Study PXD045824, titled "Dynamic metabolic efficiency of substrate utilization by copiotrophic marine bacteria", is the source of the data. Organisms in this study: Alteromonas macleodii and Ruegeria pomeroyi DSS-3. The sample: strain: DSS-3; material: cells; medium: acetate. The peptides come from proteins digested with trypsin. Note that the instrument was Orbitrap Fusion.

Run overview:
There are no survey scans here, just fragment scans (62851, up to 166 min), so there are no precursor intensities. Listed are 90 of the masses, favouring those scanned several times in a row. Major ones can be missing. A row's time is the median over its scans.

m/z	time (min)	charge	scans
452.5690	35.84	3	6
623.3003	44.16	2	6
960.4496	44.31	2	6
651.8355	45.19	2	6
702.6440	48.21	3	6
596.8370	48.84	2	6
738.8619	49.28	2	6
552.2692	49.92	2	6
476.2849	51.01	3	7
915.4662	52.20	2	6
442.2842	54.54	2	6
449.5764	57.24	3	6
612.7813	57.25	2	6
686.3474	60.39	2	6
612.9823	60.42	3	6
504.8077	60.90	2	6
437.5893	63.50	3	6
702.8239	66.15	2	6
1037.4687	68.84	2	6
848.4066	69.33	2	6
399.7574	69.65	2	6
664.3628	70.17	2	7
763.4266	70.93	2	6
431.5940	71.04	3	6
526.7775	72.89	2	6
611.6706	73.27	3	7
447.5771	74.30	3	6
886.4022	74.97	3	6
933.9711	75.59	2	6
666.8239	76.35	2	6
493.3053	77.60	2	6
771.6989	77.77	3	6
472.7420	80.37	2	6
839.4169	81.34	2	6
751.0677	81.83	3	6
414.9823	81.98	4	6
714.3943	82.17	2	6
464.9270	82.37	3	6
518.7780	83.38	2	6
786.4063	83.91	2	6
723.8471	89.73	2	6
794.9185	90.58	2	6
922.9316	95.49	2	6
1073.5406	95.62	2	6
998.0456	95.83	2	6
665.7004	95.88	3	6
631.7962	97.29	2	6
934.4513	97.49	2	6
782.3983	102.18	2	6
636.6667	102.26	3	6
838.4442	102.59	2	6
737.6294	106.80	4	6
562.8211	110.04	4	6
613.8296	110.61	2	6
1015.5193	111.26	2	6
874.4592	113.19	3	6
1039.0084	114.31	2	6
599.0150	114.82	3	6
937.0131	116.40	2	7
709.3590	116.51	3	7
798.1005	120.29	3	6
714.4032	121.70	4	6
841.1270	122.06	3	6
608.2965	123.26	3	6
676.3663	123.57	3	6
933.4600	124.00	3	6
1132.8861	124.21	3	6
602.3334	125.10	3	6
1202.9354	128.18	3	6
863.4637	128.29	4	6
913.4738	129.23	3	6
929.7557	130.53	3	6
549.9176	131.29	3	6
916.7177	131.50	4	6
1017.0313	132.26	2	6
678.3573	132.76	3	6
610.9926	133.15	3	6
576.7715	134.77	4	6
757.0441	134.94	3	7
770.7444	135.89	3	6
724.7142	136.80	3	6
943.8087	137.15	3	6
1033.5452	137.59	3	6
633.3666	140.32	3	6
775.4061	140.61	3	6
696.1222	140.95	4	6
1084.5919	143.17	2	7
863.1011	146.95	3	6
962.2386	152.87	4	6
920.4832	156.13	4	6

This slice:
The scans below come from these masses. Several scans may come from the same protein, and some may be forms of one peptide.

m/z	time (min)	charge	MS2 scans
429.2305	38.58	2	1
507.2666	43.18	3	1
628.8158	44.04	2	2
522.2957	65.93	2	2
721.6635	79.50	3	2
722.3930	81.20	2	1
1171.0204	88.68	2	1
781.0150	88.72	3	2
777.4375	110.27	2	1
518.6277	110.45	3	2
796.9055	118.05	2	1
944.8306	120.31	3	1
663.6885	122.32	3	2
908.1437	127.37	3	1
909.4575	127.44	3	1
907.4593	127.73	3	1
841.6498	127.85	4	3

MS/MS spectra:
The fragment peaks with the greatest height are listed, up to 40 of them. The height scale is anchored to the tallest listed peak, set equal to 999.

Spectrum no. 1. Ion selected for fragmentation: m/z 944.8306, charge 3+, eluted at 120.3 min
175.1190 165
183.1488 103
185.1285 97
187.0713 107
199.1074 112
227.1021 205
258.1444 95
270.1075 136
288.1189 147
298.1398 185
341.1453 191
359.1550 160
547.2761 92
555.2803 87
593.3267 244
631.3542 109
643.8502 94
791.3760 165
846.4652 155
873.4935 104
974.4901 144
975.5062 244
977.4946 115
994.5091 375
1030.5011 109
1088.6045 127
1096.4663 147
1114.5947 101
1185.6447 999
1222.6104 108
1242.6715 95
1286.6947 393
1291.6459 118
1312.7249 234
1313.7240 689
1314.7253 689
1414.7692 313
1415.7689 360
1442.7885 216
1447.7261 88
Marked peaks:
- y1, 175.1190
- internal-TP, 199.1074
- internal-PE, 227.1021
- internal-GVT, 258.1444
- internal-PEA, 298.1398
- y10^2, 593.3267
- y11^2, 643.8502
- y7, 846.4652
- y8, 975.5062
- b9, 994.5091
- y9, 1088.6045
- y10, 1185.6447
- b23^2, 1222.6104
- y11, 1286.6947
- b12, 1291.6459
- y13, 1442.7885
- b14, 1447.7261
Match: KTAVQFSMTPEAVGVTPLENELTTIR (prob. 0.90)
Source protein: Uncharacterized protein (SPO1751, Q5LSL6)

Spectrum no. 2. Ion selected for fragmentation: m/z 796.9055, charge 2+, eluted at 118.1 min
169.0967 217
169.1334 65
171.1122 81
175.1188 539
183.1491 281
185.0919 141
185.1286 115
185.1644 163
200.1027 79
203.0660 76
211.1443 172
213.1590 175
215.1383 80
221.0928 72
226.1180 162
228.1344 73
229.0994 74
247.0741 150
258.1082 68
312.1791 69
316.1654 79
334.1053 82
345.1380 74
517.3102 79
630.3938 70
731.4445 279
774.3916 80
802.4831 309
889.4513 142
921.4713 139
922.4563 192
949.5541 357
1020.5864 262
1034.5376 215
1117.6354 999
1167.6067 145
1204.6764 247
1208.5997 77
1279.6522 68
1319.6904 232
Marked peaks:
- internal-PA, 169.0967
- y1, 175.1188
- internal-SP, 185.0919
- internal-AL, 185.1286
- internal-DS, 203.0660
- internal-TL, 215.1383
- internal-MD, 247.0741
- internal-PAF, 316.1654
- internal-MDS, 334.1053
- y5, 517.3102
- y6, 630.3938
- y7, 731.4445
- y8, 802.4831
- y9, 949.5541
- y10, 1020.5864
- y11, 1117.6354
- y12, 1204.6764
- y13, 1319.6904
Match: AAMDSPAFATLSAALR (prob. 0.99)
Source protein: Transcriptional regulator, AraC family (SPO3150, Q5LNQ3)

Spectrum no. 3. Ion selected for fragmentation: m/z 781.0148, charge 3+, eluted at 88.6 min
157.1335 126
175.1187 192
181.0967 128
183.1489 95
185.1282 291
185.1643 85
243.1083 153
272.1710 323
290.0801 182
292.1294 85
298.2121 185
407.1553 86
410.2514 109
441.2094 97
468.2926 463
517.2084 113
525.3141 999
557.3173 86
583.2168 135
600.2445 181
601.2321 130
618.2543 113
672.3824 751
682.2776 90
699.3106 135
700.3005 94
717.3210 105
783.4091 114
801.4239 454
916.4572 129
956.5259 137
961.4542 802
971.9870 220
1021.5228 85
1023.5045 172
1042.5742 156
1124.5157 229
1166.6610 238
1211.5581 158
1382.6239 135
Marked peaks:
- internal-NQ, 243.1083
- y2, 272.1710
- internal-C(cam)E, 290.0801
- internal-GPVR, 410.2514
- y4, 468.2926
- b5, 517.2084
- y5, 525.3141
- b6-H2O, 600.2445
- b6-NH3, 601.2321
- b6, 618.2543
- y6, 672.3824
- b7-H2O, 699.3106
- b7-NH3, 700.3005
- b7, 717.3210
- y7-H2O, 783.4091
- y7, 801.4239
- y8, 961.4542
- y9, 1124.5157
- y10, 1211.5581
- y12, 1382.6239
Match: VGDNMTVNQGNSYC(cam)EFGPVRP (prob. 0.99)
Source protein: Uncharacterized protein (SPO1751, Q5LSL6)

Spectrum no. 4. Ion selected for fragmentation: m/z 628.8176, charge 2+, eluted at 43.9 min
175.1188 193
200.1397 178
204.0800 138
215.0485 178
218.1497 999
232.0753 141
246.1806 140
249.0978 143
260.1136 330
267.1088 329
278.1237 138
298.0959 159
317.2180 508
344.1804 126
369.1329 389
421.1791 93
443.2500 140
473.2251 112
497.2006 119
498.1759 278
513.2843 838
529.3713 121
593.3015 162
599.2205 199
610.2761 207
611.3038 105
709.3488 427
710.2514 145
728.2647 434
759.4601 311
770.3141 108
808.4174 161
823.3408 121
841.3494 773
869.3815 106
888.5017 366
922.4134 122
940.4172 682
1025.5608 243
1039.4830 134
Marked peaks:
- y2-H2O, 200.1397
- a2, 204.0800
- y2, 218.1497
- b2, 232.0753
- internal-HE-H2O, 249.0978
- internal-HE, 267.1088
- internal-C(cam)H, 298.0959
- y3, 317.2180
- internal-TEL, 344.1804
- b3, 369.1329
- b7^2, 421.1791
- internal-TELV, 443.2500
- internal-ETEL, 473.2251
- internal-HETE, 497.2006
- b4, 498.1759
- y9^2, 513.2843
- y5, 529.3713
- y10^2, 593.3015
- b5, 599.2205
- b6-H2O, 710.2514
- b6, 728.2647
- y7, 759.4601
- b7-H2O, 823.3408
- b7, 841.3494
- y8, 888.5017
- b8-H2O, 922.4134
- b8, 940.4172
- y9, 1025.5608
- b9, 1039.4830
Match: AC(cam)HETELVVAK (prob. 0.99)
Source protein: 2,4-dienoyl-CoA reductase (fadH, Q5LMH7)

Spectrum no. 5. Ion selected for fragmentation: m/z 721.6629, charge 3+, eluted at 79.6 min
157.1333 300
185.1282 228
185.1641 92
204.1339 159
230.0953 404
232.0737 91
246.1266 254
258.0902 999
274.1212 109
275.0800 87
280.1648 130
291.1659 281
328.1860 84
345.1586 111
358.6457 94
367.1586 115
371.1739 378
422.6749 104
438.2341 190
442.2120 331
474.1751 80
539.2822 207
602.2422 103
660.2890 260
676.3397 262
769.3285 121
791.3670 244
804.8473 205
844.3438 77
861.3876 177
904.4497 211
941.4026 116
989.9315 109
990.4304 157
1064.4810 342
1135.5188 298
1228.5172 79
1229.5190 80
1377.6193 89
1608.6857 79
Marked peaks:
- a2, 157.1333
- b2, 185.1282
- y2, 204.1339
- internal-PC(cam)-CO, 230.0953
- internal-AC(cam), 232.0737
- internal-C(cam)I-CO, 246.1266
- internal-PC(cam), 258.0902
- internal-C(cam)I, 274.1212
- internal-C(cam)N, 275.0800
- y3, 291.1659
- internal-C(cam)IA, 345.1586
- internal-PC(cam)I, 371.1739
- y4, 438.2341
- b4, 442.2120
- internal-AC(cam)NQ, 474.1751
- y5, 539.2822
- internal-PC(cam)IAC(cam), 602.2422
- y17^3, 660.2890
- y6, 676.3397
- y13^2, 769.3285
- y7, 791.3670
- y14^2, 804.8473
- y15^2, 861.3876
- y8, 904.4497
- y16^2, 941.4026
- y17^2, 989.9315
- y17^2 M+1, 990.4304
- y9, 1064.4810
- y10, 1135.5188
- y12, 1377.6193
- y14, 1608.6857
Match: IAPC(cam)IAC(cam)NQAC(cam)LDHTFSGK (prob. 0.99)
Source protein: 2,4-dienoyl-CoA reductase (fadH, Q5LMH7)

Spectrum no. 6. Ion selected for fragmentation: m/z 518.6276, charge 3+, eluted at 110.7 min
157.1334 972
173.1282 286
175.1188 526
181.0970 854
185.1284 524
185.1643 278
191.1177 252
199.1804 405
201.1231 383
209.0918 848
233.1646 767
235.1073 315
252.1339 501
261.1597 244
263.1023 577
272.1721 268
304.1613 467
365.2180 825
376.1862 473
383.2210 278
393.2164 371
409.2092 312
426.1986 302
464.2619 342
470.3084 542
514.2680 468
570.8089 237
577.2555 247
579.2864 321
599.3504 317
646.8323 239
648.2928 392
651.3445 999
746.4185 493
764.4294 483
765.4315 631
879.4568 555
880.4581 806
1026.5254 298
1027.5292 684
Marked peaks:
- y1, 175.1188
- a2, 185.1643
- y2, 272.1721
- y4, 470.3084
- y5, 599.3504
- y6, 746.4185
Match: VLPVNDAVFEVVPR (prob. 0.90)
Source protein: Uncharacterized protein (SPO1751, Q5LSL6)

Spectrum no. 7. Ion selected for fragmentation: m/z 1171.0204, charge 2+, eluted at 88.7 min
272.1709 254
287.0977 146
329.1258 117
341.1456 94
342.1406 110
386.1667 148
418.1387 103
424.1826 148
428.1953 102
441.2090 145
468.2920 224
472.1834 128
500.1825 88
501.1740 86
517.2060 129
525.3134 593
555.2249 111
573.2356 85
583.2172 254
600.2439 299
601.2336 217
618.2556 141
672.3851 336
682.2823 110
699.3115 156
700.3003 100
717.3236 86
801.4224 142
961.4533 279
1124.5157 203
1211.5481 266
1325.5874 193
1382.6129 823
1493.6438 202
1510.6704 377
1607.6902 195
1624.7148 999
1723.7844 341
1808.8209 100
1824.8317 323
Same neutral mass as scan 3, at another charge and at about the same time. Shared peaks include that scan's y4, y5, y6, y7, y8, y9, y10 and y12.
Marked peaks:
- y2, 272.1709
- internal-GDN, 287.0977
- b4, 386.1667
- internal-GDNM, 418.1387
- y4, 468.2920
- b5-NH3, 500.1825
- b5, 517.2060
- y5, 525.3134
- b6-H2O, 600.2439
- b6-NH3, 601.2336
- b6, 618.2556
- y6, 672.3851
- b7-H2O, 699.3115
- b7-NH3, 700.3003
- b7, 717.3236
- y7, 801.4224
- y8, 961.4533
- y9, 1124.5157
- y10, 1211.5481
- y11, 1325.5874
- y12, 1382.6129
- y13-NH3, 1493.6438
- y13, 1510.6704
- y14-NH3, 1607.6902
- y14, 1624.7148
- y15, 1723.7844
- y16, 1824.8317
Match: VGDNMTVNQGNSYC(cam)EFGPVRP (prob. 0.99)
Source protein: Uncharacterized protein (SPO1751, Q5LSL6)

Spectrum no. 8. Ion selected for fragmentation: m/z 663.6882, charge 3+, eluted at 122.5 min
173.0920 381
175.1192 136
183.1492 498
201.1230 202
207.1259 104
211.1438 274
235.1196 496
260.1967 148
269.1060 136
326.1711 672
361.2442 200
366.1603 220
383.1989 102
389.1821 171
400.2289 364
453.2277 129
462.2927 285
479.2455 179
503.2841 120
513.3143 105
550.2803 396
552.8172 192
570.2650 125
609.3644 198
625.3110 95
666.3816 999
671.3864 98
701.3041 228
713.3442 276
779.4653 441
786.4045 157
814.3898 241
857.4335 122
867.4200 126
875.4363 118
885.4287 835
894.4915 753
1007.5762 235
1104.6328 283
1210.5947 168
Marked peaks:
- b2, 173.0920
- internal-PL-CO, 183.1492
- internal-PH-CO, 207.1259
- internal-PL, 211.1438
- internal-PH, 235.1196
- y2, 260.1967
- internal-HM, 269.1060
- internal-PLD, 326.1711
- y3, 361.2442
- internal-PHM, 366.1603
- internal-HMLA, 453.2277
- y4, 462.2927
- internal-PHML, 479.2455
- internal-PHMLA, 550.2803
- y10^2, 552.8172
- b5, 570.2650
- y5, 609.3644
- y6, 666.3816
- b6, 701.3041
- y7, 779.4653
- b7, 814.3898
- a8, 857.4335
- b8-H2O, 867.4200
- b8, 885.4287
- y8, 894.4915
- y9, 1007.5762
- y10, 1104.6328
- b11, 1210.5947
Match: TAYPHMLAPLDLGFTTLK (prob. 0.99)
Source protein: 2,4-dienoyl-CoA reductase (fadH, Q5LMH7)

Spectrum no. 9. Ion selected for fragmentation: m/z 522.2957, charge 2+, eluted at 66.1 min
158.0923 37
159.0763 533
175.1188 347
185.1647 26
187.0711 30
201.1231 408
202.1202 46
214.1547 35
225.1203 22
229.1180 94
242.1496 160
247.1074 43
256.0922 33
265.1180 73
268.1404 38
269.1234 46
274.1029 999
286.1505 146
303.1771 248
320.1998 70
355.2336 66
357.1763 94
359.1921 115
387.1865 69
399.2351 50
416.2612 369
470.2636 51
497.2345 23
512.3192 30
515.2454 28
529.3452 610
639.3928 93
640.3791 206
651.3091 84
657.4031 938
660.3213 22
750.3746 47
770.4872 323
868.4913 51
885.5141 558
Marked peaks:
- y1-NH3, 158.0923
- b2, 159.0763
- y1, 175.1188
- internal-AD, 187.0711
- internal-DI-CO, 201.1231
- internal-IQ-CO, 214.1547
- internal-DI, 229.1180
- internal-IQ, 242.1496
- b3-H2O, 256.0922
- b3, 274.1029
- y2-NH3, 286.1505
- y2, 303.1771
- internal-IQL, 355.2336
- internal-DIQ, 357.1763
- a4, 359.1921
- b4, 387.1865
- y3-NH3, 399.2351
- y3, 416.2612
- y8-NH3^2, 470.2636
- b5-H2O, 497.2345
- y4-NH3, 512.3192
- b5, 515.2454
- y4, 529.3452
- y5-NH3, 640.3791
- y5, 657.4031
- y6, 770.4872
- y7-NH3, 868.4913
- y7, 885.5141
Match: SADIQLIQR (prob. 0.99)
Source protein: 3-hydroxyacyl-[acyl-carrier-protein] dehydratase FabZ (fabZ, Q5LSU4)

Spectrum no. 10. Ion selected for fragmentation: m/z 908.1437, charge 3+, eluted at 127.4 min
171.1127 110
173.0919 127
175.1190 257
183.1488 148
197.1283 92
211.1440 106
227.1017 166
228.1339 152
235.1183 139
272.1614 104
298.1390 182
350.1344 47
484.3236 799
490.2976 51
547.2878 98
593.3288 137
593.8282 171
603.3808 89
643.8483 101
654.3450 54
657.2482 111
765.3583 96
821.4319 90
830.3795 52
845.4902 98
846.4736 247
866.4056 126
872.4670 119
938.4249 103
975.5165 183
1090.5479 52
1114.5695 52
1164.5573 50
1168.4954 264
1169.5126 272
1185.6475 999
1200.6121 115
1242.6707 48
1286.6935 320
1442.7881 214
Marked peaks:
- internal-AV, 171.1127
- b2, 173.0919
- y1, 175.1190
- internal-PL-CO, 183.1488
- internal-PL, 211.1440
- internal-PE, 227.1017
- internal-VQ, 228.1339
- b3, 272.1614
- internal-PEA, 298.1390
- y4, 490.2976
- b5, 547.2878
- y10^2, 593.3288
- y10^2 M+1, 593.8282
- y5, 603.3808
- y11^2, 643.8483
- y7, 846.4736
- y8, 975.5165
- y10, 1185.6475
- y11, 1286.6935
- y13, 1442.7881
Match: TAVQFSM(ox)TPEAVGVTPLENELTTIR selected as M+2 (prob. 0.80) or TAVQFSMTP(ox)EAVGVTPLENELTTIR selected as M+2 (prob. 0.05)
Source protein: Uncharacterized protein (SPO1751, Q5LSL6)

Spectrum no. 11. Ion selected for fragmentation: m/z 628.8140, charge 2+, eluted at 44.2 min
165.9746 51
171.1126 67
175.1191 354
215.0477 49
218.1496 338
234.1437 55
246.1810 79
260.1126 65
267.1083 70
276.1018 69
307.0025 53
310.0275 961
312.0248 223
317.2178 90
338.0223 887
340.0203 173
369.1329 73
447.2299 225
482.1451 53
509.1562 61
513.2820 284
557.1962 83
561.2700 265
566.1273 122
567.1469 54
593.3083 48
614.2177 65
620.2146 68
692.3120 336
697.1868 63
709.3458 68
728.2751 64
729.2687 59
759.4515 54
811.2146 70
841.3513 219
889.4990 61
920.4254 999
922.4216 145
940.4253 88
Same precursor as scan 4 and at about the same time. The peaks in common include that scan's b6, b7, b8, y2, y3, y7, y9^2 and y10^2.
Marked peaks:
- y2, 218.1496
- y3, 317.2178
- b3, 369.1329
- y9^2, 513.2820
- y10^2, 593.3083
- b6, 728.2751
- y7, 759.4515
- b7, 841.3513
- b8-H2O, 922.4216
- b8, 940.4253
Match: AC(cam)HETELVVAK (prob. 0.90)
Source protein: 2,4-dienoyl-CoA reductase (fadH, Q5LMH7)

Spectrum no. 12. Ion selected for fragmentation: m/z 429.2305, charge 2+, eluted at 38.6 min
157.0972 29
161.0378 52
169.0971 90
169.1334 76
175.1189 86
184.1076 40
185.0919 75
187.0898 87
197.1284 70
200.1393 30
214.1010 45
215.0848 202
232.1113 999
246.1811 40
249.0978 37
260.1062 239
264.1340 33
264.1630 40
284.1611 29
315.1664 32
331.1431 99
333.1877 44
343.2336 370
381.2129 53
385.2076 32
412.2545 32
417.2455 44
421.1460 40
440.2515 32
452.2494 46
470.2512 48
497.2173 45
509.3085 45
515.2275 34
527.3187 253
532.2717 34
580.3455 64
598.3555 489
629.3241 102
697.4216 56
Marked peaks:
- internal-PS-CO, 157.0972
- internal-AP, 169.0971
- internal-PV-CO, 169.1334
- internal-PS, 185.0919
- internal-PV, 197.1284
- a2, 232.1113
- y2, 246.1811
- b2, 260.1062
- y5^2, 264.1630
- internal-SPV, 284.1611
- b3, 331.1431
- y3, 343.2336
- internal-PSPV, 381.2129
- y4-H2O, 412.2545
- b5-H2O, 497.2173
- y5-H2O, 509.3085
- b5, 515.2275
- y5, 527.3187
- y6-H2O, 580.3455
- y6, 598.3555
- y7, 697.4216
Match: C(cam)VAPSPVK (prob. 0.99)
Source protein: 2,4-dienoyl-CoA reductase (fadH, Q5LMH7)

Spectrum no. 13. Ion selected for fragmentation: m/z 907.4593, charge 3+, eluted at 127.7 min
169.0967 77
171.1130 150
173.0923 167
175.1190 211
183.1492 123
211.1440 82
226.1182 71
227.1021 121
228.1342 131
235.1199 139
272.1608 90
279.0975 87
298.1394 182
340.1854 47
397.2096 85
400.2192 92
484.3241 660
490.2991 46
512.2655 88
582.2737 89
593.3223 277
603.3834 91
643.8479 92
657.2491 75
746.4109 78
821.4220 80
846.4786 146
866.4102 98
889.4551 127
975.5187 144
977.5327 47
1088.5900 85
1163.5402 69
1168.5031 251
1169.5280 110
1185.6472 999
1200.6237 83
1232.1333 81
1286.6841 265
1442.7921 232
Relative to scan 1, this peptide measures about 112.11 Da lighter. Shared peaks include that scan's y7, y8, y9, y10, y10^2, y11, y11^2 and y13.
Marked peaks:
- internal-AV, 171.1130
- b2, 173.0923
- y1, 175.1190
- internal-PL-CO, 183.1492
- internal-PL, 211.1440
- internal-PE, 227.1021
- internal-VQ, 228.1342
- b3, 272.1608
- internal-PEA, 298.1394
- internal-PLE, 340.1854
- internal-PEAV, 397.2096
- b4, 400.2192
- y4, 490.2991
- y10^2, 593.3223
- y5, 603.3834
- y11^2, 643.8479
- y7, 846.4786
- y8, 975.5187
- y9, 1088.5900
- y10, 1185.6472
- y11, 1286.6841
- y13, 1442.7921
Match: TAVQFSM(ox)TPEAVGVTPLENELTTIR (prob. 0.90)
Source protein: Uncharacterized protein (SPO1751, Q5LSL6)

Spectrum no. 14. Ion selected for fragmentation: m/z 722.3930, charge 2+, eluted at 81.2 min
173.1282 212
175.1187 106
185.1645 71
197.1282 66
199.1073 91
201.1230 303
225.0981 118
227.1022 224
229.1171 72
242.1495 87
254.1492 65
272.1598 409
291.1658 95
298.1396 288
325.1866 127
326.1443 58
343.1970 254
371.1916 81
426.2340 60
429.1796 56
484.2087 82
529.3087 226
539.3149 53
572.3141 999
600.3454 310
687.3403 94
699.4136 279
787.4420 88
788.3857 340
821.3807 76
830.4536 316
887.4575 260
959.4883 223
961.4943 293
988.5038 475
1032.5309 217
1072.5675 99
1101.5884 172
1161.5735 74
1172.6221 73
Marked peaks:
- a2, 173.1282
- y1, 175.1187
- b2, 201.1230
- b3-H2O, 254.1492
- b3, 272.1598
- b4-H2O, 325.1866
- b4, 343.1970
- b6-H2O, 539.3149
- y6, 572.3141
- y7, 687.3403
- y8, 788.3857
- y9, 887.4575
- y10, 988.5038
- y11, 1101.5884
- y12, 1172.6221
Match: SLAALTVTDPASAAR (prob. 0.99)
Source protein: Yip1 domain-containing protein (SPO2015, Q5LRV8)
Likely co-fragmented peptide: DAPEAMMVAPVTGR (2+), giving y5 529.3087, y6 600.3454, y7 699.4136, y8 830.4536, y9 961.4943, y10 1032.5309, y11 1161.5735

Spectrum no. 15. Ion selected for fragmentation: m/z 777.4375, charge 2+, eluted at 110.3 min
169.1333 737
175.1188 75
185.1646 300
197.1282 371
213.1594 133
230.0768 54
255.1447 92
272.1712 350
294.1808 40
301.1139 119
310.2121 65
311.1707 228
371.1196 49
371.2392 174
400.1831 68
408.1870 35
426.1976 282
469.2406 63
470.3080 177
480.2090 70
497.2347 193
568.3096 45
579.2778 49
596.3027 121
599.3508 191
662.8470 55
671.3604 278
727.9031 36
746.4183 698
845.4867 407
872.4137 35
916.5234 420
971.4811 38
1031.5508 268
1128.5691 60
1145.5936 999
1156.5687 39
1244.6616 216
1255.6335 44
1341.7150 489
Same neutral mass as scan 6, at another charge and at about the same time. The peaks in common include scan 6's y1, y2, y4, y5 and y6.
Marked peaks:
- internal-PV-CO, 169.1333
- y1, 175.1188
- a2, 185.1646
- internal-PV, 197.1282
- b2, 213.1594
- internal-ND, 230.0768
- y2-NH3, 255.1447
- y2, 272.1712
- internal-NDA, 301.1139
- b3, 310.2121
- internal-PVN, 311.1707
- y3, 371.2392
- internal-VNDA, 400.1831
- internal-PVND, 426.1976
- y4, 470.3080
- internal-PVNDA, 497.2347
- internal-PVNDAV, 596.3027
- y5, 599.3508
- y12-NH3^2, 662.8470
- y12^2, 671.3604
- y13^2, 727.9031
- y6, 746.4183
- y7, 845.4867
- y8, 916.5234
- y9, 1031.5508
- y10-NH3, 1128.5691
- y10, 1145.5936
- y11, 1244.6616
- y12, 1341.7150
Match: VLPVNDAVFEVVPR (prob. 0.99)
Source protein: Uncharacterized protein (SPO1751, Q5LSL6)

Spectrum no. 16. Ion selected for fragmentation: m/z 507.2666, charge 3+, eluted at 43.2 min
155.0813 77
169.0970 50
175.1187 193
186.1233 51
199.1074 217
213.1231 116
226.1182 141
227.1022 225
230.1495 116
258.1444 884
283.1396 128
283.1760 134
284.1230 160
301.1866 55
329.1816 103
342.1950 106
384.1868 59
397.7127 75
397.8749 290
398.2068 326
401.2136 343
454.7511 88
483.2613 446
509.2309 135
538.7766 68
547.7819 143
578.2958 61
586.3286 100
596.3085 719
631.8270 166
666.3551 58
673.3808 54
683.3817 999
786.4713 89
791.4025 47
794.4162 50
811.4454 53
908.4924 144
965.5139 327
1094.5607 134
Marked peaks:
- internal-GP, 155.0813
- internal-AP, 169.0970
- y1, 175.1187
- internal-GK, 186.1233
- internal-PE-CO, 199.1074
- internal-PQ, 226.1182
- internal-PE, 227.1022
- a3, 230.1495
- b3, 258.1444
- internal-GPQ, 283.1396
- internal-PGK, 283.1760
- internal-PEG, 284.1230
- a4, 301.1866
- b4, 329.1816
- y6^2, 342.1950
- y3-NH3, 384.1868
- y7-NH3^2, 397.7127
- y3, 401.2136
- y8^2, 454.7511
- y9^2, 483.2613
- internal-PEGPQ, 509.2309
- y10-H2O^2, 538.7766
- y10^2, 547.7819
- y5, 586.3286
- y11^2, 596.3085
- y12^2, 631.8270
- y6-NH3, 666.3551
- y6, 683.3817
- y7-NH3, 794.4162
- y7, 811.4454
- y8, 908.4924
- y9, 965.5139
- y10, 1094.5607
Match: SGLAPEGPQPGKPER (prob. 0.99)
Source protein: 2,4-dienoyl-CoA reductase (fadH, Q5LMH7)

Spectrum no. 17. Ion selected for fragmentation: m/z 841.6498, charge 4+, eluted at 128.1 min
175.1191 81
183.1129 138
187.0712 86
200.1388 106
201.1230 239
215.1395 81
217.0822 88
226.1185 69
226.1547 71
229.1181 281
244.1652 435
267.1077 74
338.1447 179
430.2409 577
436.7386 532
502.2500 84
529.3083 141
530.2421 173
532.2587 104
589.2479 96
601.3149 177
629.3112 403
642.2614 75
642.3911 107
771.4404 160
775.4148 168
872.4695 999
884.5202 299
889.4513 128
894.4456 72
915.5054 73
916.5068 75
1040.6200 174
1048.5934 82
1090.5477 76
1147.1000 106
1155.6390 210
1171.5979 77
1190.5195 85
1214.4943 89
Marked peaks: none
Match: no reliable match

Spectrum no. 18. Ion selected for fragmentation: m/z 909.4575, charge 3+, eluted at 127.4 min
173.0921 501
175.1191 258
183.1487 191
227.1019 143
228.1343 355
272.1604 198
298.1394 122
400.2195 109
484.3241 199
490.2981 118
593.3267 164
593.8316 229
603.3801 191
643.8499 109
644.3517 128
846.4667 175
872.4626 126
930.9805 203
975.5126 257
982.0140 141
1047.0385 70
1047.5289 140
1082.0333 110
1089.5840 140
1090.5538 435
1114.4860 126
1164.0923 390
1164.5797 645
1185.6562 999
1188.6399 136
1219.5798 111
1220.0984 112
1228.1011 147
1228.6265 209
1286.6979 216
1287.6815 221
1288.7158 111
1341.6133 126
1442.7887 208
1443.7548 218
Against scan 13, this peptide measures about 5.99 Da heavier. The peaks in common include that scan's y5, y7, y8, y10, y10^2, y11, y11^2 and y13.
Marked peaks:
- b2, 173.0921
- y1, 175.1191
- internal-VQ, 228.1343
- b3, 272.1604
- b4, 400.2195
- y4, 490.2981
- y10^2, 593.3267
- y10^2 M+1, 593.8316
- y5, 603.3801
- y11^2, 643.8499
- y11^2 M+1, 644.3517
- y7, 846.4667
- y17^2, 930.9805
- y8, 975.5126
- y19^2, 1047.0385
- y20-NH3^2, 1082.0333
- y20^2, 1090.5538
- b10, 1114.4860
- y21^2, 1164.0923
- y10, 1185.6562
- y22^2, 1228.1011
- y11, 1286.6979
- b13, 1341.6133
- y13, 1442.7887
Match: TAVQFSMTPEAVGVTPLENELTTIR, carrying a sodium ion in place of a proton (+21.982 Da) at an undetermined site (prob. 0.90)
Source protein: Uncharacterized protein (SPO1751, Q5LSL6)

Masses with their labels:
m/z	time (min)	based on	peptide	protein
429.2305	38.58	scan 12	C(cam)VAPSPVK	fadH
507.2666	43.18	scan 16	SGLAPEGPQPGKPER	fadH
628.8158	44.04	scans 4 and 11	AC(cam)HETELVVAK	fadH
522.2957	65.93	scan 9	SADIQLIQR	fabZ
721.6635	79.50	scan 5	IAPC(cam)IAC(cam)NQAC(cam)LDHTFSGK	fadH
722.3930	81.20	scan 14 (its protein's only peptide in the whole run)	SLAALTVTDPASAAR	Yip1 domain-containing protein (Q5LRV8) (rests on one peptide)
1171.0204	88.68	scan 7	VGDNMTVNQGNSYC(cam)EFGPVRP	Uncharacterized protein (Q5LSL6)
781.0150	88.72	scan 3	VGDNMTVNQGNSYC(cam)EFGPVRP	Uncharacterized protein (Q5LSL6)
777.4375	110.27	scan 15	VLPVNDAVFEVVPR	Uncharacterized protein (Q5LSL6)
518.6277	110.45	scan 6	VLPVNDAVFEVVPR	Uncharacterized protein (Q5LSL6)
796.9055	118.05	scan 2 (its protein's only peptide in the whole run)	AAMDSPAFATLSAALR	Transcriptional regulator, AraC family (Q5LNQ3) (rests on one peptide)
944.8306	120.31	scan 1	KTAVQFSMTPEAVGVTPLENELTTIR	Uncharacterized protein (Q5LSL6)
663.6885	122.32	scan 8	TAYPHMLAPLDLGFTTLK	fadH
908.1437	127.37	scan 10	TAVQFSM(ox)TPEAVGVTPLENELTTIR selected as M+2 (site uncertain)	Uncharacterized protein (Q5LSL6)
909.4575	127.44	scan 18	TAVQFSMTPEAVGVTPLENELTTIR with a sodium ion in place of a proton (+21.982 Da) (unlocalised)	Uncharacterized protein (Q5LSL6)
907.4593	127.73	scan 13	TAVQFSM(ox)TPEAVGVTPLENELTTIR	Uncharacterized protein (Q5LSL6)
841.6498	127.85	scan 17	no label	-

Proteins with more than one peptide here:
- Scans 1, 3, 6, 7, 10, 13, 15 and 18: 4 peptides of Uncharacterized protein (SPO1751, Q5LSL6). These scans cover residues 31-44, 87-112 and 117-137 of its 137 residues.
- Scans 4, 5, 8, 11, 12 and 16: 5 peptides of 2,4-dienoyl-CoA reductase (fadH, Q5LMH7). These scans cover residues 2-19, 114-121, 332-350, 360-370 and 542-556 of its 675 residues.